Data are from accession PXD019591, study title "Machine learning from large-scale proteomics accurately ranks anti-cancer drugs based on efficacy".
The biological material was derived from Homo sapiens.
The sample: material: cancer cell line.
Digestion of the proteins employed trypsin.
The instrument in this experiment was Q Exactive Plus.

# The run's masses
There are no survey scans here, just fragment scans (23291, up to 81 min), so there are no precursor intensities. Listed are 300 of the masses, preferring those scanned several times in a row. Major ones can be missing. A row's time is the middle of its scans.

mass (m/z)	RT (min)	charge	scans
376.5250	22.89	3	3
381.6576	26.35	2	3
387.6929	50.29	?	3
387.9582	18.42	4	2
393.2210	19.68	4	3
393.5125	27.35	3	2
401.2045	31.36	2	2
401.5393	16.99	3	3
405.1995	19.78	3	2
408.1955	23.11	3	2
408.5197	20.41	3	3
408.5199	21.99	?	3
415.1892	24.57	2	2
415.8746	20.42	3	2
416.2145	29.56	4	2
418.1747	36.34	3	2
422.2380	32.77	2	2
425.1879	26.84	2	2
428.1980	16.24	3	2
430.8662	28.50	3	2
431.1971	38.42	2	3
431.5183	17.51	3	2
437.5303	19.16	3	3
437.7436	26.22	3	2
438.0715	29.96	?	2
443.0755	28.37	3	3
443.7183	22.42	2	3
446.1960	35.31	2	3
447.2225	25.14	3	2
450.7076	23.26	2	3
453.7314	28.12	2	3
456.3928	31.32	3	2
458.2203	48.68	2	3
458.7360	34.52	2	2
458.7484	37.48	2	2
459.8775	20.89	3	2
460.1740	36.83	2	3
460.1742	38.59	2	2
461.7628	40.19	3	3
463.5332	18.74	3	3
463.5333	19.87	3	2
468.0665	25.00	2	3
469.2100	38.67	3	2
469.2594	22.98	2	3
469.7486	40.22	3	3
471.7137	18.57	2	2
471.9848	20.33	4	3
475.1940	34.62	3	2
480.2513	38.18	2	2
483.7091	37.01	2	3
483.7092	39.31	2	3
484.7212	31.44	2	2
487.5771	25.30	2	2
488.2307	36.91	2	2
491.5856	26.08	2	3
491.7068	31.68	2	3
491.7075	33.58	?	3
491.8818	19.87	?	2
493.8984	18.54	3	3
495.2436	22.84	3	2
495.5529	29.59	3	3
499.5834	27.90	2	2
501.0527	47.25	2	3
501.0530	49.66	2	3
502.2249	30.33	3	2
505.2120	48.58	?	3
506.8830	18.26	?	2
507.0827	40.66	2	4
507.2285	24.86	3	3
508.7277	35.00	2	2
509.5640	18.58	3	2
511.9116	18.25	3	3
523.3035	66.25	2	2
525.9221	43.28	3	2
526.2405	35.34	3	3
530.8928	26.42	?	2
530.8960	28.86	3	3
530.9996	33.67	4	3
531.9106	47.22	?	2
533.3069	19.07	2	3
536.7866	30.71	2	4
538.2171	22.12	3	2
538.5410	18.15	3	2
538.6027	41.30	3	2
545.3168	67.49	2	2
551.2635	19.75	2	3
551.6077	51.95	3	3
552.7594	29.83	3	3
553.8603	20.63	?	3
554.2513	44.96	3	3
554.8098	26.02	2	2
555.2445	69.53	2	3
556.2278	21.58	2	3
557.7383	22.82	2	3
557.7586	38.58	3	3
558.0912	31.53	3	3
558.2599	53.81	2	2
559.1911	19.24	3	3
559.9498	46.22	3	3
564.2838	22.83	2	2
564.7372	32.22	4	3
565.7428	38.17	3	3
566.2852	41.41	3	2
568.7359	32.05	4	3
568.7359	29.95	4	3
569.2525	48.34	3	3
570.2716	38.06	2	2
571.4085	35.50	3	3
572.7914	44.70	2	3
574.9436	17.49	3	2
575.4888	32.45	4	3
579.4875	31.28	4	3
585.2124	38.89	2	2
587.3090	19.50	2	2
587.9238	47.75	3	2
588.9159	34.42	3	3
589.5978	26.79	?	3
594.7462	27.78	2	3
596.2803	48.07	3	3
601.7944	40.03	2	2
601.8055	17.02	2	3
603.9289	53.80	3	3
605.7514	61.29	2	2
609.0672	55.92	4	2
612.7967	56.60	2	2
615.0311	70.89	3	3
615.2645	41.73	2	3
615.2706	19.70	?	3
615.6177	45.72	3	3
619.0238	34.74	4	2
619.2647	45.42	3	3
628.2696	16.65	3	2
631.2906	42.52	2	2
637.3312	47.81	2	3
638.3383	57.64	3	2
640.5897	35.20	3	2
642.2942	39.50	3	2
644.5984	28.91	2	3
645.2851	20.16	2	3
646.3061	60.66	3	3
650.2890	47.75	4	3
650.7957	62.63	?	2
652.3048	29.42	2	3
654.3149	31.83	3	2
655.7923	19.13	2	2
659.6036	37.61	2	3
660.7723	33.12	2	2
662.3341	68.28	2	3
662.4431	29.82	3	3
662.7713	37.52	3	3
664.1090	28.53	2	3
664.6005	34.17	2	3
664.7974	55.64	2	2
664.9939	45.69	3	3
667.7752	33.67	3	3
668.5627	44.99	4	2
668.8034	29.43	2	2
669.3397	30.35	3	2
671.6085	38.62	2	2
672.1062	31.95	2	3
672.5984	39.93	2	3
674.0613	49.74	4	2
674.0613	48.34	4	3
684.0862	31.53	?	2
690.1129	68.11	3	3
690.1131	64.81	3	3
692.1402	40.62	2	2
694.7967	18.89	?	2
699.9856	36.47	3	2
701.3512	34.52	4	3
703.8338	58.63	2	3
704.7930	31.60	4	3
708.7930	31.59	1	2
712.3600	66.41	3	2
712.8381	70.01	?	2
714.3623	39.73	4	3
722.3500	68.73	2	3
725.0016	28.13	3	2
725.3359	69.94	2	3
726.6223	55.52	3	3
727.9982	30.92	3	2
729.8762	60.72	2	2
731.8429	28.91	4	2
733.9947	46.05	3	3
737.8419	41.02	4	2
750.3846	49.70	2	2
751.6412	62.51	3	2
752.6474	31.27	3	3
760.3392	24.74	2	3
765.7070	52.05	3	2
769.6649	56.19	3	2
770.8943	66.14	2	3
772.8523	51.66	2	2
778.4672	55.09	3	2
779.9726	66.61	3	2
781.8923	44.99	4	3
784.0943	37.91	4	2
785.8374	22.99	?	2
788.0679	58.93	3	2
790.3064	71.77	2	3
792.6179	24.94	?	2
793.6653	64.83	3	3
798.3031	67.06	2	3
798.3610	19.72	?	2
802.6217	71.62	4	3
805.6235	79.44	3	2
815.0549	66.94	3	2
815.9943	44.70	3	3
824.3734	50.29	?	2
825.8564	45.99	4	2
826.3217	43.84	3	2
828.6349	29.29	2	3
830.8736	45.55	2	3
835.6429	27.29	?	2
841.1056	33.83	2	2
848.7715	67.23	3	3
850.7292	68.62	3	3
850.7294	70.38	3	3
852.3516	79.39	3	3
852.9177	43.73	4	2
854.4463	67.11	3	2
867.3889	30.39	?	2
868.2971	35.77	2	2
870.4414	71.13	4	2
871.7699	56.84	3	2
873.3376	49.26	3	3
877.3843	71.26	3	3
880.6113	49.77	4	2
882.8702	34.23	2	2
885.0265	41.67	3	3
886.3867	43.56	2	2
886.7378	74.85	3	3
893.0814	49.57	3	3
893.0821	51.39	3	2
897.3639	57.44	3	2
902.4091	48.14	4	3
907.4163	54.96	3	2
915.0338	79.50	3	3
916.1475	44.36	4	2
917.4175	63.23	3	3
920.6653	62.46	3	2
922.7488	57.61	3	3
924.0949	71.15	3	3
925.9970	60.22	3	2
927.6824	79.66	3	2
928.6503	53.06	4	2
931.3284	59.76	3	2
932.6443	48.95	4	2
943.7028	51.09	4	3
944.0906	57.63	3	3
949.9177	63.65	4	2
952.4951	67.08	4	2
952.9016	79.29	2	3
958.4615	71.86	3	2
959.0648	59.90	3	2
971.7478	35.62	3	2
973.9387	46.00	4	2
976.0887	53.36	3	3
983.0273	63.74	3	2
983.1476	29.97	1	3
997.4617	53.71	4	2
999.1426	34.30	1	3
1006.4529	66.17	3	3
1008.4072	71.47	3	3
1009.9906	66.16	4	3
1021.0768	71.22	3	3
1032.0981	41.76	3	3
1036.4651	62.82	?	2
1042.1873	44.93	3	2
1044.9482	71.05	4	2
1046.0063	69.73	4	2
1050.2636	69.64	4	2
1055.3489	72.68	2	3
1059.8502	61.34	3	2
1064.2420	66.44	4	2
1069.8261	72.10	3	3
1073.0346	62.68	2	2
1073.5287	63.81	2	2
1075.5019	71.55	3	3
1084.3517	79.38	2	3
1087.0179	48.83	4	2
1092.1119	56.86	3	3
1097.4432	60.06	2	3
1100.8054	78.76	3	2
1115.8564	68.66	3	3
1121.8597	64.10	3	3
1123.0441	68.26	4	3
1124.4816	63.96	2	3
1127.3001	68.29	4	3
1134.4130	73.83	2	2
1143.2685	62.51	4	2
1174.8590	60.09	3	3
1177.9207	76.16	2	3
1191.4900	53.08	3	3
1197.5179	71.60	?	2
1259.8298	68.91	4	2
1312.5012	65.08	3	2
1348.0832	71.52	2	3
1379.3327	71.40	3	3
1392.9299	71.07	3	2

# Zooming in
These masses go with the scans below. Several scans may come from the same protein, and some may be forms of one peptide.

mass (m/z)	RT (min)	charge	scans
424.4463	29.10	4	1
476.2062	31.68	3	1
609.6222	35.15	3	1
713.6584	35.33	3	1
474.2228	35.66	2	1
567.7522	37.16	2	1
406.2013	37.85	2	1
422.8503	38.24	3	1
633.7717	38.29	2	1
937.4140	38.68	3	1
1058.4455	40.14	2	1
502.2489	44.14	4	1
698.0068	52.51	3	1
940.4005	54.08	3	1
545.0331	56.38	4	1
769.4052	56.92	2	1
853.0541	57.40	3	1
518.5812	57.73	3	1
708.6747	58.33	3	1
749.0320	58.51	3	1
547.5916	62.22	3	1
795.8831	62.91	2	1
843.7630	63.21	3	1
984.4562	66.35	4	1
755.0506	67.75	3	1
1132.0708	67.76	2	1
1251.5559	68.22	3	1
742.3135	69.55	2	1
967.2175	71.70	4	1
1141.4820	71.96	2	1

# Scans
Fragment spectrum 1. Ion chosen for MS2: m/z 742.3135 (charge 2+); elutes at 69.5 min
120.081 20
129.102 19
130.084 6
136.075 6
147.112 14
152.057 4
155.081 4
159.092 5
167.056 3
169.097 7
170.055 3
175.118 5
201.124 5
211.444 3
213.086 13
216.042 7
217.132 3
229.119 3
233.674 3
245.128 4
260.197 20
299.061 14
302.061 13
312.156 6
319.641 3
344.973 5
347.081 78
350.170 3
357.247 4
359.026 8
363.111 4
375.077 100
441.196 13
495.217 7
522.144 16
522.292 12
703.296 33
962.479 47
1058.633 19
Fragment ions: y1 at 147.112, y2 at 260.197, y4 at 522.292, y8 at 962.479, b2 at 375.077, b3 at 522.144, y1-H2O at 129.102, y1-NH3 at 130.084, a2 at 347.081, VE-CO internal at 201.124, PD internal at 213.086, FP-CO internal at 217.132, VE internal at 229.119, FP internal at 245.128, PDV internal at 312.156, PDVE internal at 441.196, PDVEFD internal at 703.296, immonium F at 120.081, immonium Y at 136.075, immonium Y(ph) at 216.042
Candidates:
1) MY[+79.9663]FPDVEFDIK, probability 0.99
Source protein: Neuroblast differentiation-associated protein AHNAK (AHNAK, Q09666)

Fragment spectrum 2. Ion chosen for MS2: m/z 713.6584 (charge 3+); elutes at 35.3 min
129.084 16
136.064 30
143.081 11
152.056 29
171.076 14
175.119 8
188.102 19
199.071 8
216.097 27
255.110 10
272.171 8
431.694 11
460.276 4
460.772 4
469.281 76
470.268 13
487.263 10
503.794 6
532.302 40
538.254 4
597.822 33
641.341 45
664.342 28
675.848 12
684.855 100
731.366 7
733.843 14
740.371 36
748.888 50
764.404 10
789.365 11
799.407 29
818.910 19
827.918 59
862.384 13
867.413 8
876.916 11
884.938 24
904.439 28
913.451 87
Fragment ions: y1 at 175.119, y2 at 272.171, y4 at 470.268, y8²⁺ at 469.281, y13²⁺ at 733.843, y16²⁺ at 876.916, b2 at 216.097, y8-H2O²⁺ at 460.276, y8-NH3²⁺ at 460.772, y9-H3PO4²⁺ at 503.794, y10-H3PO4²⁺ at 532.302, y11-H3PO4²⁺ at 597.822, y12-H3PO4²⁺ at 641.341, y13-H3PO4²⁺ at 684.855, y14-H3PO4²⁺ at 748.888, y14-NH3²⁺ at 789.365, y15-H3PO4²⁺ at 799.407, y16-H3PO4²⁺ at 827.918, y17-H3PO4²⁺ at 884.938, y18-H3PO4²⁺ at 913.451, b2-NH3 at 199.071, b3-H2O at 255.110, a2 at 188.102
Candidates:
1) NTGNGTQSSMGS[+79.9663]PLTRPTPR, probability 0.98
Source protein: CLIP-associating protein 2 (CLASP2, O75122)

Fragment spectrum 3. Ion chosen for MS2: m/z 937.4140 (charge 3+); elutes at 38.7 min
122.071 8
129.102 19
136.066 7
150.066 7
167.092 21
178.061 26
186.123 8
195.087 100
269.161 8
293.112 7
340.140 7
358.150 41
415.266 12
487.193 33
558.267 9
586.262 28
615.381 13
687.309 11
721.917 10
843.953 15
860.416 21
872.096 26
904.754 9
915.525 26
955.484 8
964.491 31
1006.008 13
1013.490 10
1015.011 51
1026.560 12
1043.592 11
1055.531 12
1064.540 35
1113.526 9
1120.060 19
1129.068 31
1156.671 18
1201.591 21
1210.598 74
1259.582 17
Fragment ions: b2 at 195.087, b3 at 358.150, b4 at 487.193, b5 at 586.262, b6 at 687.309, y1-H2O at 129.102, y4-H3PO4 at 415.266, y6-H3PO4 at 615.381, y10-H3PO4 at 915.525, y11-H3PO4 at 1043.592, y12-H3PO4 at 1156.671, y15-H3PO4²⁺ at 721.917, y17-H3PO4²⁺ at 843.953, y22-H3PO4²⁺ at 1113.526, y24-H3PO4²⁺ at 1259.582, b3-H2O at 340.140, a2 at 167.092, a5 at 558.267, parent-H3PO4³⁺ at 904.754, GK internal at 186.123, YE internal at 293.112
Candidates:
1) GHYEVTGS[+79.9663]DDETGKLQGSGVSLAS[+79.9663]KK, probability 0.70
2) GHYEVTGS[+79.9663]DDETGKLQGSGVS[+79.9663]LASKK, probability 0.10
The site of the modification is ambiguous.
Source protein: Neuroblast differentiation-associated protein AHNAK (AHNAK, Q09666)

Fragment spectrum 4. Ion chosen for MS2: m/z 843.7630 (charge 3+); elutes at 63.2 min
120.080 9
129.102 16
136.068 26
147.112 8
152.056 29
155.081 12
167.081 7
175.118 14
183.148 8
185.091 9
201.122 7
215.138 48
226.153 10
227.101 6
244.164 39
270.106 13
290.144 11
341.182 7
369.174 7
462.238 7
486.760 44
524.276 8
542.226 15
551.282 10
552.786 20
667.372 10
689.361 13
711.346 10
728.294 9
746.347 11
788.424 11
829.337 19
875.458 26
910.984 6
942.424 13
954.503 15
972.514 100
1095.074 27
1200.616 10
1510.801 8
Fragment ions: y1 at 147.112, y2 at 244.164, y4 at 462.238, y6 at 689.361, y7 at 788.424, y8 at 875.458, y9 at 972.514, y9²⁺ at 486.760, y11 at 1200.616, y15 at 1510.801, y1-H2O at 129.102, y2-H2O at 226.153, y9-H2O at 954.503, y18-H3PO4²⁺ at 910.984, y22-H3PO4²⁺ at 1095.074, a2 at 215.138, GP internal at 155.081, PS-H2O internal at 167.081, PS internal at 185.091, LS internal at 201.122, GPD internal at 270.106, GPDV internal at 369.174
Candidates:
1) LEGPDVS[+79.9663]LKGPGVDLPSVNLSMPK, probability 0.90
Source protein: Neuroblast differentiation-associated protein AHNAK (AHNAK, Q09666)

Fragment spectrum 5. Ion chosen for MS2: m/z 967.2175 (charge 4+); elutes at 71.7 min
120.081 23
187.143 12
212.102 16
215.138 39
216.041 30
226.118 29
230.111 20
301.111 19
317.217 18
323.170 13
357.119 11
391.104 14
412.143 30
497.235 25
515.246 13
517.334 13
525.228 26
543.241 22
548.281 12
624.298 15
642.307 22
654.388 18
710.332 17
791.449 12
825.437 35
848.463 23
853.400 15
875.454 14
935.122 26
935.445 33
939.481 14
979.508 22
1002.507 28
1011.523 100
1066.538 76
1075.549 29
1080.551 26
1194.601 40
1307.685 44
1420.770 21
Fragment ions: y3 at 317.217, y5 at 517.334, y6 at 654.388, y7 at 791.449, y8 at 848.463, y9 at 979.508, y10 at 1080.551, y11 at 1194.601, y12 at 1307.685, y13 at 1420.770, y15²⁺ at 825.437, y17²⁺ at 939.481, y19²⁺ at 1011.523, y20²⁺ at 1075.549, b5 at 543.241, b6 at 642.307, y19-H2O²⁺ at 1002.507, y20-H2O²⁺ at 1066.538, b4-H2O at 412.143, b5-H2O at 525.228, b6-H2O at 624.298, b9-H3PO4 at 853.400, a5 at 515.246, TQ-H2O internal at 212.102, TQ internal at 230.111, GDQ internal at 301.111, immonium F at 120.081
Candidates:
1) EGDQIVGAT[+79.9663]IYFDNLQSGEVTQLLNTMGHHTVGLK, probability 0.50
2) EGDQIVGATIY[+79.9663]FDNLQSGEVTQLLNTMGHHTVGLK, probability 0.30
3) EGDQIVGATIYFDNLQS[+79.9663]GEVTQLLNTMGHHTVGLK, probability 0.20
The site of the modification is ambiguous.
Source protein: Neuroblast differentiation-associated protein AHNAK (AHNAK, Q09666)

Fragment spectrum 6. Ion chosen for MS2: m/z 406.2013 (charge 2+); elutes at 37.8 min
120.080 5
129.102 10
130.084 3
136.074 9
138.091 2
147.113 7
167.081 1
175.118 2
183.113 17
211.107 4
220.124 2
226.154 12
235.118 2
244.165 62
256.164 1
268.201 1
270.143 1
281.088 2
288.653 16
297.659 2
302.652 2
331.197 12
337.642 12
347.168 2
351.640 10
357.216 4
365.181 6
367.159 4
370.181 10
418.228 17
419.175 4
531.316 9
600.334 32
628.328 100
Fragment ions: y1 at 147.113, y2 at 244.165, y3 at 331.197, y4 at 418.228, y5 at 531.316, b2 at 281.088, y1-H2O at 129.102, y1-NH3 at 130.084, y2-H2O at 226.154, y6-H3PO4 at 600.334, b2-H3PO4 at 183.113, parent-H3PO4²⁺ at 357.216
Candidates:
1) LS[+79.9663]ISSPK, probability 0.99
Source protein: Neuroblast differentiation-associated protein AHNAK (AHNAK, Q09666)

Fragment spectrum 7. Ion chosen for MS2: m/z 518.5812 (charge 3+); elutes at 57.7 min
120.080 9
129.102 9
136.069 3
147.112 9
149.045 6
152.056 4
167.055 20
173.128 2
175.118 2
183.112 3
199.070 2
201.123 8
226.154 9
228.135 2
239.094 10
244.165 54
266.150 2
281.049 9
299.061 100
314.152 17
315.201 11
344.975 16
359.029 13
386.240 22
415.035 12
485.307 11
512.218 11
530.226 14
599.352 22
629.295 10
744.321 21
Fragment ions: y1 at 147.112, y2 at 244.165, y3 at 315.201, y4 at 386.240, y5 at 485.307, y6 at 599.352, b2 at 201.123, y1-H2O at 129.102, y2-H2O at 226.154, b2-H2O at 183.112, b3-H2O at 314.152, b5-H3PO4 at 530.226, b6-H3PO4 at 629.295, b7-H3PO4 at 744.321, a2 at 173.128, LN internal at 228.135
Candidates:
1) ISMS[+79.9663]EVDLNVAAPK, probability 0.65
2) IS[+79.9663]MSEVDLNVAAPK, probability 0.35
The site of the modification is ambiguous.
Source protein: Neuroblast differentiation-associated protein AHNAK (AHNAK, Q09666)

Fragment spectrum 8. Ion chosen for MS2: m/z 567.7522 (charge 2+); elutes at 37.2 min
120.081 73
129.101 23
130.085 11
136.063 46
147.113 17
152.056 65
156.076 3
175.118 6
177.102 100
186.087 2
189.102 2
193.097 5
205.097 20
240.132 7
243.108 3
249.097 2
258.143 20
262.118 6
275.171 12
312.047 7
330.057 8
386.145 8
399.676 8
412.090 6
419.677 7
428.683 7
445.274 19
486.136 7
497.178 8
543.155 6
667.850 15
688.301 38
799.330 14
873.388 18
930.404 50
Fragment ions: y1 at 147.113, y2 at 275.171, y4 at 445.274, y5 at 688.301, y7 at 873.388, y8 at 930.404, b2 at 205.097, b3 at 262.118, y1-H2O at 129.101, y1-NH3 at 130.085, y2-NH3 at 258.143, y6-NH3 at 799.330, y7-NH3²⁺ at 428.683, a2 at 177.102, GQ internal at 186.087, GGQ internal at 243.108, GGQY[+79.9663] internal at 486.136, immonium F at 120.081
Candidates:
1) GFGGQY[+79.9663]GIQK, probability 0.99
Source protein: Hematopoietic lineage cell-specific protein (HCLS1, P14317)

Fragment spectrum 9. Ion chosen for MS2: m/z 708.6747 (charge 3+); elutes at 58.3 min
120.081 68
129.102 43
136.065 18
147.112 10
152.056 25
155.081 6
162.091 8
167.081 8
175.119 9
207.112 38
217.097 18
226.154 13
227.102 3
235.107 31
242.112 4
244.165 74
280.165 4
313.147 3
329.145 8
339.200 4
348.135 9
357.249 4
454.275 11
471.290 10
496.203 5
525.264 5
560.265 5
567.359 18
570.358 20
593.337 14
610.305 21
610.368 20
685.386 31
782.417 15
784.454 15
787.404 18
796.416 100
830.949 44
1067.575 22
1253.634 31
Fragment ions: y1 at 147.112, y2 at 244.165, y3 at 357.249, y4 at 471.290, y5 at 570.358, y6 at 685.386, y7 at 784.454, y10 at 1067.575, y12 at 1253.634, b2 at 235.107, y1-H2O at 129.102, y2-H2O at 226.154, y15-H3PO4²⁺ at 782.417, y16-H3PO4²⁺ at 830.949, b2-H2O at 217.097, b3-H2O at 348.135, a2 at 207.112, GP internal at 155.081, PE internal at 227.102, DVN internal at 329.145, immonium F at 120.081
Candidates:
1) FSMPS[+79.9663]LKGEGPEVDVNLPK, probability 0.99
Source protein: Neuroblast differentiation-associated protein AHNAK (AHNAK, Q09666)

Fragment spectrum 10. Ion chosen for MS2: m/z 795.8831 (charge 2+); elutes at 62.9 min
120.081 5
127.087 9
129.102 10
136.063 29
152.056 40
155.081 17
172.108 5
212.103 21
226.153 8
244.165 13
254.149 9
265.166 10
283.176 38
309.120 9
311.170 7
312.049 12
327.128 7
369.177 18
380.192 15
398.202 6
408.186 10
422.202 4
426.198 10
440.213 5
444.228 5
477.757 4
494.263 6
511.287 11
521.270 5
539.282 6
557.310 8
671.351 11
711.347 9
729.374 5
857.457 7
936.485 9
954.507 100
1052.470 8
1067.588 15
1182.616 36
Fragment ions: y2 at 244.165, b2 at 155.081, b3 at 212.103, b4 at 311.170, b5 at 426.198, b6 at 539.282, b10 at 936.485, y1-H2O at 129.102, y2-H2O at 226.153, y4-H3PO4 at 444.228, y5-H3PO4 at 557.310, y6-H3PO4 at 671.351, y8-H3PO4 at 857.457, y9-H3PO4 at 954.507, y9-H3PO4²⁺ at 477.757, y10-H3PO4 at 1067.588, y11-H3PO4 at 1182.616, b5-H2O at 408.186, b6-H2O at 521.270, a2 at 127.087, a4 at 283.176, a5 at 398.202, a6 at 511.287, PGV internal at 254.149, PGVD internal at 369.177
Candidates:
1) GPGVDLPSVNLS[+79.9663]MPK, probability 0.99
Source protein: Neuroblast differentiation-associated protein AHNAK (AHNAK, Q09666)

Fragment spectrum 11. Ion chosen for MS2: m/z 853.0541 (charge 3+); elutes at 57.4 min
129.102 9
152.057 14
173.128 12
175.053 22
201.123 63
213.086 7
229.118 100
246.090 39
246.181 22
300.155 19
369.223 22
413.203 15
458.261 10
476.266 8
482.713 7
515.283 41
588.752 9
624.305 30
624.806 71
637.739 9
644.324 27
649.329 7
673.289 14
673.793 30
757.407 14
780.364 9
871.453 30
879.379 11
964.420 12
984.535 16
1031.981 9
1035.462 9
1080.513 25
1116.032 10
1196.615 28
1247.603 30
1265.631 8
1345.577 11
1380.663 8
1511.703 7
Fragment ions: y2 at 246.181, y4 at 458.261, y5 at 515.283, y6 at 644.324, y7 at 757.407, y8 at 871.453, y9 at 984.535, y11 at 1196.615, b2 at 229.118, b3 at 300.155, y1-H2O at 129.102, y12-H3PO4 at 1265.631, y12-NH3²⁺ at 673.793, y13-H3PO4 at 1380.663, y14-H3PO4 at 1511.703, y19-H3PO4²⁺ at 1031.981, y20-H3PO4²⁺ at 1080.513, y21-H3PO4²⁺ at 1116.032, a2 at 201.123, PD internal at 213.086, PSLD internal at 413.203, PSLDVH internal at 649.329
Candidates:
1) VEAPSLDVHMDS[+79.9663]PDINIEGPDVK, probability 0.99
Source protein: Neuroblast differentiation-associated protein AHNAK (AHNAK, Q09666)

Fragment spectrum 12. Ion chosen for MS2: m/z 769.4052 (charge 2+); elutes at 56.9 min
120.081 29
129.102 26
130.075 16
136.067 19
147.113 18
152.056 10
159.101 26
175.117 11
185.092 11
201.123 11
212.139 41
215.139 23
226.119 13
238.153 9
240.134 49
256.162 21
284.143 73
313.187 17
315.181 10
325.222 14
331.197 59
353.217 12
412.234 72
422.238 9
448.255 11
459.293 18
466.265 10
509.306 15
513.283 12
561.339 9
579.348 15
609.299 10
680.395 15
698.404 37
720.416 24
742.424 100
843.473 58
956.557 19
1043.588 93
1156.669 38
Fragment ions: y1 at 147.113, y3 at 331.197, y4 at 459.293, y6 at 742.424, y7 at 843.473, y7²⁺ at 422.238, y8 at 956.557, y9 at 1043.588, y10 at 1156.669, y1-H2O at 129.102, y3-H2O at 313.187, b7-H3PO4 at 698.404, parent-H3PO4²⁺ at 720.416, PS internal at 185.092, SI internal at 201.123, LT internal at 215.139, WK internal at 315.181, PWK internal at 412.234, TPWK internal at 513.283
Candidates:
1) T[+79.9663]SIISLTPWKPSK, probability 0.65
2) TS[+79.9663]IISLTPWKPSK, probability 0.35
The site of the modification is ambiguous.
Source protein: Protein EVI2B (EVI2B, P34910)

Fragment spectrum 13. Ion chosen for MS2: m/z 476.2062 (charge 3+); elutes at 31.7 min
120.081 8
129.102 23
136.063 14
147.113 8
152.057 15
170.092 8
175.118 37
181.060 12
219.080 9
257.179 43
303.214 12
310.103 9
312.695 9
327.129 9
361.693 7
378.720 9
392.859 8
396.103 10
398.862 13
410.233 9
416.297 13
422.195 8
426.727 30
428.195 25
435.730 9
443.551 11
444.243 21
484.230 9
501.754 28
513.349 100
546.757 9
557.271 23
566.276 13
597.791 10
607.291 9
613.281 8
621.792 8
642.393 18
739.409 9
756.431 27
Fragment ions: y1 at 175.118, y2 at 303.214, y3 at 416.297, y4 at 513.349, y4²⁺ at 257.179, y5 at 642.393, y6 at 756.431, y6²⁺ at 378.720, y7²⁺ at 444.243, y8²⁺ at 501.754, y9²⁺ at 566.276, y5-H2O²⁺ at 312.695, y6-NH3 at 739.409, y7-NH3²⁺ at 435.730, y9-H2O²⁺ at 557.271, y10-NH3²⁺ at 621.792, b3-H3PO4 at 327.129, parent-H3PO4³⁺ at 443.551
Candidates:
1) S[+79.9663]QEDMNEPLKR, probability 0.99
Source protein: CLIP-associating protein 2 (CLASP2, O75122)

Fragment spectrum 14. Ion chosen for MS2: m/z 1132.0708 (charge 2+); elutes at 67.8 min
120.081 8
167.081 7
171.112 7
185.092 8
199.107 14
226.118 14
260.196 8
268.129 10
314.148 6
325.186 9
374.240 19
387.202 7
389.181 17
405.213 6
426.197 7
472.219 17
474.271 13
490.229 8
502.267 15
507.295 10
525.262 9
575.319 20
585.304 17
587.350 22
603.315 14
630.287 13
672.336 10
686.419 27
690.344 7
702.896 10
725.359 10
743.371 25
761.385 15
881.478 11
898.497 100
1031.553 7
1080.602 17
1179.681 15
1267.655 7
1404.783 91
Fragment ions: y2 at 260.196, y3 at 374.240, y5 at 587.350, y6 at 686.419, y8 at 898.497, b2 at 199.107, b5 at 490.229, b6 at 603.315, b7 at 690.344, b8 at 761.385, y8-NH3 at 881.478, y10-H3PO4 at 1080.602, y11-H3PO4 at 1179.681, y13-H3PO4 at 1404.783, y13-H3PO4²⁺ at 702.896, b3-H2O at 268.129, b5-H2O at 472.219, b6-H2O at 585.304, b7-H2O at 672.336, b8-H2O at 743.371, b13-H3PO4 at 1267.655, a2 at 171.112, a6 at 575.319, PS-H2O internal at 167.081, PS internal at 185.092, PQ internal at 226.118, PQV internal at 325.186, PSFG internal at 389.181, SFGI internal at 405.213, PDVN internal at 426.197, PSFGI internal at 502.267, PDVNV internal at 525.262, immonium F at 120.081
Candidates:
1) TPSFGISAPQVS[+79.9663]IPDVNVNLK, probability 0.99
Source protein: Neuroblast differentiation-associated protein AHNAK (AHNAK, Q09666)

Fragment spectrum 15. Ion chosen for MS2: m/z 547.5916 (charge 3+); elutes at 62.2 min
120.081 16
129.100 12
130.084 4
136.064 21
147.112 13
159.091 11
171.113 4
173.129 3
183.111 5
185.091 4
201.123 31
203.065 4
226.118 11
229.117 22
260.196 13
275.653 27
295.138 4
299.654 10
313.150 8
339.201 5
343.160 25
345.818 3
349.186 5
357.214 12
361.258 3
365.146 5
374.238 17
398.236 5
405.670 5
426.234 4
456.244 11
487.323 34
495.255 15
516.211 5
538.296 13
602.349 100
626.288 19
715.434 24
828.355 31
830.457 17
Fragment ions: y1 at 147.112, y2 at 260.196, y3 at 374.238, y4 at 487.323, y5 at 602.349, y6 at 715.434, y7 at 830.457, b2 at 185.091, b3 at 313.150, b4 at 426.234, y1-H2O at 129.100, y1-NH3 at 130.084, y3-NH3 at 357.214, b3-H2O at 295.138, b5-H3PO4 at 495.255, b6-H3PO4 at 626.288, b8-H3PO4 at 828.355, a4 at 398.236, DI-CO internal at 201.123, SD internal at 203.065, PQ internal at 226.118, DI internal at 229.117, PQI internal at 339.201, DLN internal at 343.160, IDLN internal at 456.244
Candidates:
1) SPQIS[+79.9663]MSDIDLNLK, probability 0.90
2) SPQISMS[+79.9663]DIDLNLK, probability 0.10
The site of the modification is ambiguous.
Source protein: Neuroblast differentiation-associated protein AHNAK (AHNAK, Q09666)

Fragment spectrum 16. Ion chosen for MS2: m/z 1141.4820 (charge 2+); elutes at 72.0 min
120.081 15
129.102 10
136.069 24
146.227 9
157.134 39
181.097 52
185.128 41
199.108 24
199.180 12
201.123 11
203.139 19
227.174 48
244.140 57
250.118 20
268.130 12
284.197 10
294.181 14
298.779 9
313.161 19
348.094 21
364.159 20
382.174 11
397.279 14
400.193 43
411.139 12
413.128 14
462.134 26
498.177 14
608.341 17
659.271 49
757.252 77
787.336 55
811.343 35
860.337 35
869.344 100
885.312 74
Fragment ions: y2 at 203.139, b2 at 244.140, b3 at 411.139, b4 at 498.177, b7 at 757.252, b8 at 885.312, y2-H2O at 185.128, b3-H3PO4 at 313.161, b4-H3PO4 at 400.193, b7-H3PO4 at 659.271, b8-H3PO4 at 787.336
Candidates:
1) RSS[+79.9663]SSGDQSSDSLNS[+79.9663]PTLLAL, probability 0.35
2) RS[+79.9663]SSSGDQSSDSLNS[+79.9663]PTLLAL, probability 0.25
3) RSSS[+79.9663]SGDQSSDSLNS[+79.9663]PTLLAL, probability 0.10
The site of the modification is ambiguous.
Source protein: Fos-related antigen 2 (FOSL2, P15408), if the peptide is right

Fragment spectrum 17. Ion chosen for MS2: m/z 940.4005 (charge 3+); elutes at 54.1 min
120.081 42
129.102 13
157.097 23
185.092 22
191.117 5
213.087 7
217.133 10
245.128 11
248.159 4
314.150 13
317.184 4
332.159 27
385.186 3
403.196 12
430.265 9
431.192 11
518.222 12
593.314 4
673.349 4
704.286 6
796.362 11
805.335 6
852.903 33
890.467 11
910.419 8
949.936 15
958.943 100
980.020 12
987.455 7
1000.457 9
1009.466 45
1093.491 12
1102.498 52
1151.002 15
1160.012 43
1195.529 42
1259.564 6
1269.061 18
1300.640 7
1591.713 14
Fragment ions: y2 at 248.159, b2 at 185.092, b3 at 332.159, b4 at 403.196, b5 at 518.222, b7 at 704.286, b8 at 805.335, y1-H2O at 129.102, y3-H3PO4 at 317.184, y4-H3PO4 at 430.265, y6-H3PO4 at 673.349, y10-H3PO4²⁺ at 593.314, y11-H3PO4 at 1300.640, y13-H3PO4 at 1591.713, y13-H3PO4²⁺ at 796.362, y14-H3PO4²⁺ at 852.903, y15-H3PO4²⁺ at 910.419, y16-H3PO4²⁺ at 958.943, y17-H3PO4²⁺ at 1009.466, y19-H3PO4²⁺ at 1102.498, y20-H3PO4²⁺ at 1160.012, y21-H3PO4²⁺ at 1195.529, y22-H3PO4²⁺ at 1269.061, b3-H2O at 314.150, b4-H2O at 385.186, a2 at 157.097, PD internal at 213.087, PF-CO internal at 217.133, PF internal at 245.128, PFAD internal at 431.192, immonium F at 120.081
Candidates:
1) SPFADGETPDIC[+57.0215]MDNIRENEIS[+79.9663]TK, probability 0.95
Source protein: Protein EVI2B (EVI2B, P34910)

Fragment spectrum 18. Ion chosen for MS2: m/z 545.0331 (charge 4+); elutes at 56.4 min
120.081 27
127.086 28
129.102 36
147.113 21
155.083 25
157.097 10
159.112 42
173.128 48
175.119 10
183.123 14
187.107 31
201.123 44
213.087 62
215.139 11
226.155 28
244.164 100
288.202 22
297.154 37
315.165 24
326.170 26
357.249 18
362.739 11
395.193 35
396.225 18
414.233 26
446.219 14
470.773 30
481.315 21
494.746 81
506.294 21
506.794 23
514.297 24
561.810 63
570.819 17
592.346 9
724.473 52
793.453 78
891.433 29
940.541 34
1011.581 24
Fragment ions: y1 at 147.113, y2 at 244.164, y3 at 357.249, b2 at 187.107, b5 at 414.233, y1-H2O at 129.102, y2-H2O at 226.155, y7-H3PO4 at 724.473, y7-H3PO4²⁺ at 362.739, y9-H3PO4 at 940.541, y9-H3PO4²⁺ at 470.773, y10-H3PO4 at 1011.581, y10-H3PO4²⁺ at 506.294, y11-H3PO4²⁺ at 570.819, b5-H2O at 396.225, a2 at 159.112, SVGA internal at 315.165, PDL internal at 326.170, y10-H3PO4²⁺ isotope at 506.794
Candidates:
1) VSVGAPDLSLEASEGS[+79.9663]IKLPK, probability 0.90
Source protein: Neuroblast differentiation-associated protein AHNAK (AHNAK, Q09666)

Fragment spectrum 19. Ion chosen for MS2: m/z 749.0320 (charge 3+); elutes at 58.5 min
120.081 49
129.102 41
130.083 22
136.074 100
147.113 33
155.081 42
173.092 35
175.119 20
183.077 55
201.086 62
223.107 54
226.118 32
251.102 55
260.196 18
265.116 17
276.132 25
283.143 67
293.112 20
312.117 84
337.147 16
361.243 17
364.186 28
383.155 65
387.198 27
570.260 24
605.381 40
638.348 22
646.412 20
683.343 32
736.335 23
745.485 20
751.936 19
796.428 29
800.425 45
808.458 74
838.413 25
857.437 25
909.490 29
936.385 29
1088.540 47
Fragment ions: y1 at 147.113, y2 at 260.196, y3 at 361.243, y6 at 646.412, y7 at 745.485, y14²⁺ at 800.425, y15²⁺ at 857.437, b2 at 201.086, y1-H2O at 129.102, y12-H3PO4²⁺ at 605.381, y15-H3PO4²⁺ at 808.458, y17-H3PO4²⁺ at 909.490, b2-H2O at 183.077, b3-H2O at 312.117, b4-H2O at 383.155, a2 at 173.092, YE-CO internal at 265.116, YE internal at 293.112, immonium Y at 136.074
Candidates:
1) EAEAMNYEGS[+79.9663]PIKVTLATLK, probability 0.99
Source protein: Nucleophosmin (NPM1, P06748)

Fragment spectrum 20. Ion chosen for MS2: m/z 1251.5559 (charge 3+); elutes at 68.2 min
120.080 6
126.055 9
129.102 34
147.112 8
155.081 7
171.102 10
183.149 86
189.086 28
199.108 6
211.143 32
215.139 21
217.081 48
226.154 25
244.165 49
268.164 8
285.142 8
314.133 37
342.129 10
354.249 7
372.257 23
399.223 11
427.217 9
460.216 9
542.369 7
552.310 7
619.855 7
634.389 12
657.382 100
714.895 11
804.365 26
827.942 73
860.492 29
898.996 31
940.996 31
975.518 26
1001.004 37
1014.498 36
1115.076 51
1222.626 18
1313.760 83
Fragment ions: y1 at 147.112, y2 at 244.165, y3 at 372.257, y5 at 542.369, y8 at 860.492, y9 at 975.518, y10²⁺ at 552.310, y12 at 1313.760, y12²⁺ at 657.382, y13²⁺ at 714.895, y15²⁺ at 827.942, y17²⁺ at 940.996, b2 at 217.081, b3 at 314.133, b4 at 427.217, b9 at 1014.498, y1-H2O at 129.102, y2-H2O at 226.154, y3-H2O at 354.249, a2 at 189.086, a4 at 399.223, PL-CO internal at 183.149, PT internal at 199.108, PL internal at 211.143, PED internal at 342.129, PTFN internal at 460.216, immonium F at 120.080
Candidates:
1) SEPLPTFNQFS[+79.9663]PIS[+79.9663]S[+79.9663]PEPEDPIKDNGFGIKPK, probability 0.60
2) SEPLPT[+79.9663]FNQFS[+79.9663]PISS[+79.9663]PEPEDPIKDNGFGIKPK, probability 0.10
The site of the modification is ambiguous.
Source protein: Zinc finger protein 592 (ZNF592, Q92610), if the peptide is right

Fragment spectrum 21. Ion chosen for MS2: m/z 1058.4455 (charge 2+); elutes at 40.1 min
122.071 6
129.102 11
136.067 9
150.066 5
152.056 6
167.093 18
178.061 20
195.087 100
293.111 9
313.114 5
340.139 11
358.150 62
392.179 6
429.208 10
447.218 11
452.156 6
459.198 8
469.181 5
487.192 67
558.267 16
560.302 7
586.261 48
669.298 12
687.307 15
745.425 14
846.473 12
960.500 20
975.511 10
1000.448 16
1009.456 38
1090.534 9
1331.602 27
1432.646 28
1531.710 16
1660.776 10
Fragment ions: y5 at 447.218, y6 at 560.302, y8 at 745.425, y9 at 846.473, y10 at 975.511, y11 at 1090.534, b2 at 195.087, b3 at 358.150, b4 at 487.192, b5 at 586.261, b6 at 687.307, y5-H2O at 429.208, y14-H3PO4 at 1331.602, y15-H3PO4 at 1432.646, y16-H3PO4 at 1531.710, b3-H2O at 340.139, b4-H2O at 469.181, b6-H2O at 669.298, a2 at 167.093, a4 at 459.198, a5 at 558.267, parent-H3PO4²⁺ at 1009.456, YE internal at 293.111, YEV internal at 392.179
Candidates:
1) GHYEVTGS[+79.9663]DDETGKLQGSGV, probability 0.95
Source protein: Neuroblast differentiation-associated protein AHNAK (AHNAK, Q09666)

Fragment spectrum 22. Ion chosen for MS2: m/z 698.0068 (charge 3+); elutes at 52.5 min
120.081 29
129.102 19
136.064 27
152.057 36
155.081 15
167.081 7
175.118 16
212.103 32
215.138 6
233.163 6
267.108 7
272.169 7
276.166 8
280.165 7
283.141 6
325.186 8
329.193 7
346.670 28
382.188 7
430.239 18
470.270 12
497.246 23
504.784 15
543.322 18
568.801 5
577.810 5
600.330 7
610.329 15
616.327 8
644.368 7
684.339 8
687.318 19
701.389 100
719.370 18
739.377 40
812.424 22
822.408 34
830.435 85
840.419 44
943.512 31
Fragment ions: y1 at 175.118, y2 at 272.169, y3 at 329.193, y4 at 430.239, y5 at 543.322, y6 at 644.368, y7 at 701.389, y8 at 830.435, y9 at 943.512, y11²⁺ at 577.810, y8-H2O at 812.424, y11-H2O²⁺ at 568.801, y13-NH3²⁺ at 684.339, b5-H3PO4 at 497.246, b6-H3PO4 at 610.329, b7-H3PO4 at 739.377, b8-H3PO4 at 840.419, GP internal at 155.081, PN internal at 212.103, TL internal at 215.138, PNL internal at 325.186
Candidates:
1) GS[+79.9663]RVDIETPNLEGTLTGPR, probability 0.99
Source protein: Neuroblast differentiation-associated protein AHNAK (AHNAK, Q09666)

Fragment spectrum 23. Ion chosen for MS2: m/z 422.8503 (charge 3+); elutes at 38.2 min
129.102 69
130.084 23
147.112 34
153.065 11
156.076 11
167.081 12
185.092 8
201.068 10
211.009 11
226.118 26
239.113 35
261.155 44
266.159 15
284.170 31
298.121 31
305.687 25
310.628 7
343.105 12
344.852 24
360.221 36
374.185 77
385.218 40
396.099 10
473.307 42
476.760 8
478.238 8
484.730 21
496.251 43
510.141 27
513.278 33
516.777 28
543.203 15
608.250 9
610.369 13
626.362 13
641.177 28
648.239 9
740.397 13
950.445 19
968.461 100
Fragment ions: y1 at 147.112, y2 at 284.170, y3 at 385.218, y4 at 513.278, y5 at 626.362, y6 at 740.397, b3 at 396.099, b5 at 641.177, y1-H2O at 129.102, y1-NH3 at 130.084, y2-H2O at 266.159, y4-NH3 at 496.251, b3-H3PO4 at 298.121, b5-H3PO4 at 543.203, PS[+79.9663]MN internal at 510.141
Candidates:
1) MPS[+79.9663]MNIQTHK, probability 0.99
Source protein: Neuroblast differentiation-associated protein AHNAK (AHNAK, Q09666)

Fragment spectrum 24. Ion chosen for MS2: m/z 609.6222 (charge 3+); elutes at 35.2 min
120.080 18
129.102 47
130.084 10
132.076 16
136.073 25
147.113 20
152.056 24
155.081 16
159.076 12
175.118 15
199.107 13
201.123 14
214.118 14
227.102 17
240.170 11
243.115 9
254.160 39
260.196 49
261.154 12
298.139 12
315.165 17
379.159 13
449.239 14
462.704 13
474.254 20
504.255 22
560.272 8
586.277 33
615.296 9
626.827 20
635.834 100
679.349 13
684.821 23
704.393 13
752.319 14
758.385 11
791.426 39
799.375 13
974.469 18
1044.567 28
Fragment ions: y1 at 147.113, y2 at 260.196, y7 at 704.393, y8 at 791.426, y13²⁺ at 684.821, b3 at 214.118, b4 at 315.165, y1-H2O at 129.102, y1-NH3 at 130.084, y11-H3PO4 at 1044.567, y13-H3PO4²⁺ at 635.834, y14-H3PO4²⁺ at 679.349, y16-H3PO4²⁺ at 758.385, TG internal at 159.076, PE-CO internal at 199.107, VT internal at 201.123, PE internal at 227.102, PEA internal at 298.139
Candidates:
1) GGVTGSPEAS[+79.9663]ISGSKGDLK, probability 0.98
Source protein: Neuroblast differentiation-associated protein AHNAK (AHNAK, Q09666)

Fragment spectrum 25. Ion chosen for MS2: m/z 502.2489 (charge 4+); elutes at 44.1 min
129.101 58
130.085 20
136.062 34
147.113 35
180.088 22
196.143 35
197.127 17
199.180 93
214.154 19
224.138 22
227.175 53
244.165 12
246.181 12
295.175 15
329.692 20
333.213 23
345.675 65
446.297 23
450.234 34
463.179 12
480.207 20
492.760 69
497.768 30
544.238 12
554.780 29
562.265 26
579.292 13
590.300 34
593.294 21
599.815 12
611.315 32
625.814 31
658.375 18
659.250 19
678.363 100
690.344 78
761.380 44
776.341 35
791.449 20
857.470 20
Fragment ions: y1 at 147.113, y2 at 246.181, y3 at 333.213, y4 at 446.297, y6 at 658.375, y6²⁺ at 329.692, y9 at 857.470, y10²⁺ at 497.768, y12²⁺ at 599.815, y1-H2O at 129.101, y1-NH3 at 130.085, b7-H3PO4 at 611.315, b12-H3PO4²⁺ at 554.780, b13-H3PO4²⁺ at 590.300, b14-H3PO4²⁺ at 625.814
Candidates:
1) GGLKGS[+79.9663]EVGFHGAAPDISVK, probability 0.99
Source protein: Neuroblast differentiation-associated protein AHNAK (AHNAK, Q09666)

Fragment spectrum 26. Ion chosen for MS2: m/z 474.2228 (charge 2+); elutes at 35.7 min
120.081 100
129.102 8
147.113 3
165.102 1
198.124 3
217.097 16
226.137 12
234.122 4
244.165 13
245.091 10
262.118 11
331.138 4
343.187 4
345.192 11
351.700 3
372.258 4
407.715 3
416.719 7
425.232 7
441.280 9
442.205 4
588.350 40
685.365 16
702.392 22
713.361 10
Fragment ions: y1 at 147.113, y2 at 244.165, y3 at 372.258, b2 at 262.118, y1-H2O at 129.102, y4-H3PO4 at 441.280, y5-H3PO4 at 588.350, y6-H3PO4 at 702.392, y6-H3PO4²⁺ at 351.700, b2-NH3 at 245.091, a2 at 234.122, parent-H3PO4²⁺ at 425.232, immonium F at 120.081
Candidates:
1) FNFS[+79.9663]KPK, probability 0.95
Source protein: Neuroblast differentiation-associated protein AHNAK (AHNAK, Q09666)

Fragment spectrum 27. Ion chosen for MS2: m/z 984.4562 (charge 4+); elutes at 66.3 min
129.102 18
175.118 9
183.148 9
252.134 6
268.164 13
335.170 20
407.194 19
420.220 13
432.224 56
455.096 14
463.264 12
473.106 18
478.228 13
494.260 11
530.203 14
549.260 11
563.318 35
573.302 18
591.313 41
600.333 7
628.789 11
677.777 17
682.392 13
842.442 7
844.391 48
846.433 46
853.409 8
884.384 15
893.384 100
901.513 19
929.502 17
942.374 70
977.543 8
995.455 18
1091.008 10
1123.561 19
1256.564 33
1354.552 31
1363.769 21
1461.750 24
Fragment ions: y1 at 175.118, y4 at 420.220, y5 at 549.260, y8 at 846.433, y12 at 1354.552, y12²⁺ at 677.777, y17²⁺ at 942.374, b11 at 1123.561, b15 at 1461.750, y12-H3PO4 at 1256.564, y12-H3PO4²⁺ at 628.789, y17-H3PO4²⁺ at 893.384, b5-H3PO4 at 463.264, b15-H3PO4 at 1363.769, b15-H3PO4²⁺ at 682.392, b21-H3PO4²⁺ at 977.543, PPG internal at 252.134, PLG internal at 268.164, PPPD internal at 407.194, PPPDA internal at 478.228, PPDAL internal at 494.260, PPGT[+79.9663]P internal at 530.203, PPPSAL internal at 563.318, PPPDAL internal at 591.313
Candidates:
1) KPPGT[+79.9663]PPPSALPLGAPPPDALPPGPT[+79.9663]PEDS[+79.9663]PSLETGSR, probability 0.40
2) KPPGTPPPS[+79.9663]ALPLGAPPPDALPPGPT[+79.9663]PEDS[+79.9663]PSLETGSR, probability 0.15
The site of the modification is ambiguous.
Source protein: Golgi reassembly-stacking protein 1 (GORASP1, Q9BQQ3), if the peptide is right

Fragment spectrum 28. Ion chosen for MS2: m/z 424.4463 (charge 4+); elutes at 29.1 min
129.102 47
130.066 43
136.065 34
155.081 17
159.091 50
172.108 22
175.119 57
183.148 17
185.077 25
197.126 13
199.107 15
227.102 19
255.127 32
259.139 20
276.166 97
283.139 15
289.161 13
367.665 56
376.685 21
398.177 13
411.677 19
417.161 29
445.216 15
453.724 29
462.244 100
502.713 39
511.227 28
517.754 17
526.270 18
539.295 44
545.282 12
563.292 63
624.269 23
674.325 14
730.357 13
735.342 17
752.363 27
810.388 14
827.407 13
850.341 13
Fragment ions: y1 at 175.119, y2 at 276.166, y3 at 462.244, y4 at 563.292, b7 at 850.341, b9²⁺ at 502.713, y2-NH3 at 259.139, y3-NH3 at 445.216, y4-H2O at 545.282, y5-NH3 at 674.325, y6-H2O at 730.357, y7-H2O at 827.407, b3-H2O at 283.139, b5-H3PO4 at 526.270, b7-H3PO4 at 752.363, b7-H3PO4²⁺ at 376.685, b7-NH3²⁺ at 417.161, b9-H3PO4²⁺ at 453.724, b10-H3PO4²⁺ at 517.754, PG internal at 155.081, PE-CO internal at 199.107, PE internal at 227.102, immonium W at 159.091
Candidates:
1) KGDRS[+79.9663]PEPGQTWTR, probability 0.99
Source protein: Neuroblast differentiation-associated protein AHNAK (AHNAK, Q09666)

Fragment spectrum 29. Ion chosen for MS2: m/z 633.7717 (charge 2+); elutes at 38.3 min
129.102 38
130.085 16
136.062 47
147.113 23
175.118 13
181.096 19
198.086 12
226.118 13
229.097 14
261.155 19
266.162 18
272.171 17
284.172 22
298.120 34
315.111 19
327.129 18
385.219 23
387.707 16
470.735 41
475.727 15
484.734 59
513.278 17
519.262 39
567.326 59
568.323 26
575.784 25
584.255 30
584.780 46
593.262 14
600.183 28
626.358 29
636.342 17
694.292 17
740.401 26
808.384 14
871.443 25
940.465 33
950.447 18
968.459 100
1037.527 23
The same neutral mass as scan 23, in a different charge state and at about the same time. The peaks in common include scan 23's y1, y2, y3, y4, y5 and y6.
Fragment ions: y1 at 147.113, y2 at 284.172, y3 at 385.219, y4 at 513.278, y5 at 626.358, y6 at 740.401, y7 at 871.443, b2 at 229.097, y1-H2O at 129.102, y1-NH3 at 130.085, y2-H2O at 266.162, y8-H3PO4 at 940.465, y8-H3PO4²⁺ at 470.735, y9-H3PO4 at 1037.527, y9-H3PO4²⁺ at 519.262, b3-H3PO4 at 298.120, parent-H3PO4²⁺ at 584.780
Candidates:
1) MPS[+79.9663]MNIQTHK, probability 0.99
Source protein: Neuroblast differentiation-associated protein AHNAK (AHNAK, Q09666)

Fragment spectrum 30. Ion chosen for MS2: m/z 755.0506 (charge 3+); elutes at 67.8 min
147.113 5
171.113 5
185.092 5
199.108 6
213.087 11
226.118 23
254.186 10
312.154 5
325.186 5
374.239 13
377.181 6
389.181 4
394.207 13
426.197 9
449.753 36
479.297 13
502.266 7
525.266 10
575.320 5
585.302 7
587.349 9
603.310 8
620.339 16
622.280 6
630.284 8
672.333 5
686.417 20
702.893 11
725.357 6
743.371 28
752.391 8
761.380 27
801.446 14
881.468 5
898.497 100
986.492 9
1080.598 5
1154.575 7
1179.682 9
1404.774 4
The same neutral mass as scan 14, in a different charge state and at about the same time. Recurring here: scan 14's b2, b6, b8, y3, y5, y6 and y8.
Fragment ions: y1 at 147.113, y3 at 374.239, y5 at 587.349, y6 at 686.417, y7 at 801.446, y8 at 898.497, y8²⁺ at 449.753, b2 at 199.108, b6 at 603.310, b8 at 761.380, b10 at 986.492, y8-NH3 at 881.468, y10-H3PO4 at 1080.598, y13-H3PO4 at 1404.774, y13-H3PO4²⁺ at 702.893, b6-H2O at 585.302, b7-H2O at 672.333, b8-H2O at 743.371, b12-H3PO4 at 1154.575, a2 at 171.113, a6 at 575.320, PS internal at 185.092, PD internal at 213.087, PQ internal at 226.118, PDV internal at 312.154, PQV internal at 325.186, PSFG internal at 389.181, PDVN internal at 426.197, PSFGI internal at 502.266, PDVNV internal at 525.266
Candidates:
1) TPSFGISAPQVS[+79.9663]IPDVNVNLK, probability 0.99
Source protein: Neuroblast differentiation-associated protein AHNAK (AHNAK, Q09666)

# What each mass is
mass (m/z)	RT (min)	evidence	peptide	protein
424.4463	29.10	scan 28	KGDRS[+79.9663]PEPGQTWTR	AHNAK
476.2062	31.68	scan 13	S[+79.9663]QEDMNEPLKR	CLASP2
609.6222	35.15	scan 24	GGVTGSPEAS[+79.9663]ISGSKGDLK	AHNAK
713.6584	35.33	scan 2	NTGNGTQSSMGS[+79.9663]PLTRPTPR	CLASP2
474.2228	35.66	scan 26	FNFS[+79.9663]KPK	AHNAK
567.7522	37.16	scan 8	GFGGQY[+79.9663]GIQK	HCLS1
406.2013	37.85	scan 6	LS[+79.9663]ISSPK	AHNAK
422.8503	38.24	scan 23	MPS[+79.9663]MNIQTHK	AHNAK
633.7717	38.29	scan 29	MPS[+79.9663]MNIQTHK	AHNAK
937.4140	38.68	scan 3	GHYEVTGS[+79.9663]DDETGKLQGSGVSLAS[+79.9663]KK (site uncertain)	AHNAK
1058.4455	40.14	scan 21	GHYEVTGS[+79.9663]DDETGKLQGSGV	AHNAK
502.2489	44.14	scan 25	GGLKGS[+79.9663]EVGFHGAAPDISVK	AHNAK
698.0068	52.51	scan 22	GS[+79.9663]RVDIETPNLEGTLTGPR	AHNAK
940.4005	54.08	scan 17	SPFADGETPDIC[+57.0215]MDNIRENEIS[+79.9663]TK	EVI2B
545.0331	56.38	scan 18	VSVGAPDLSLEASEGS[+79.9663]IKLPK	AHNAK
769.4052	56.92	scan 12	T[+79.9663]SIISLTPWKPSK (site uncertain)	EVI2B
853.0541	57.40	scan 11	VEAPSLDVHMDS[+79.9663]PDINIEGPDVK	AHNAK
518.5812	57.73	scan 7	ISMS[+79.9663]EVDLNVAAPK (site uncertain)	AHNAK
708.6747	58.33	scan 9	FSMPS[+79.9663]LKGEGPEVDVNLPK	AHNAK
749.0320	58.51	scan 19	EAEAMNYEGS[+79.9663]PIKVTLATLK	NPM1
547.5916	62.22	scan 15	SPQIS[+79.9663]MSDIDLNLK (site uncertain)	AHNAK
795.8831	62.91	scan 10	GPGVDLPSVNLS[+79.9663]MPK	AHNAK
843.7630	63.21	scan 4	LEGPDVS[+79.9663]LKGPGVDLPSVNLSMPK	AHNAK
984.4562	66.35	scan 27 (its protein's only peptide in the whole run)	KPPGT[+79.9663]PPPSALPLGAPPPDALPPGPT[+79.9663]PEDS[+79.9663]PSLETGSR (only a guess)	GORASP1, if the peptide is right (rests on one peptide)
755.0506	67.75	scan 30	TPSFGISAPQVS[+79.9663]IPDVNVNLK	AHNAK
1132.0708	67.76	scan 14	TPSFGISAPQVS[+79.9663]IPDVNVNLK	AHNAK
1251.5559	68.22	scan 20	SEPLPTFNQFS[+79.9663]PIS[+79.9663]S[+79.9663]PEPEDPIKDNGFGIKPK (uncertain)	ZNF592, if the peptide is right
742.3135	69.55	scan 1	MY[+79.9663]FPDVEFDIK	AHNAK
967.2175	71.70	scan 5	EGDQIVGAT[+79.9663]IYFDNLQSGEVTQLLNTMGHHTVGLK (site uncertain)	AHNAK
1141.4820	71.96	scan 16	RSS[+79.9663]SSGDQSSDSLNS[+79.9663]PTLLAL (only a guess)	FOSL2, if the peptide is right

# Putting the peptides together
- Scans 1, 3, 4, 5, 6, 7, 9, 10, 11, 14, 15, 18, 21, 22, 23, 24, 25, 26, 28, 29 and 30: 19 peptides of Neuroblast differentiation-associated protein AHNAK (AHNAK, Q09666). These scans cover residues 51-85, 89-102, 538-556, 569-582, 1134-1152, 1569-1578, 3408-3414, 4516-4529, 4949-4971, 5088-5098, 5184-5204, 5273-5296, 5385-5405, 5525-5544, 5717-5723, 5726-5744 and 5834-5859 of its 5890 residues.
- Scans 2 and 13: 2 peptides of CLIP-associating protein 2 (CLASP2, O75122). These scans cover residues 881-900 and 955-965 of its 1294 residues.
- Scans 12 and 17: 2 peptides of Protein EVI2B (EVI2B, P34910). These scans cover residues 242-265 and 267-279 of its 448 residues.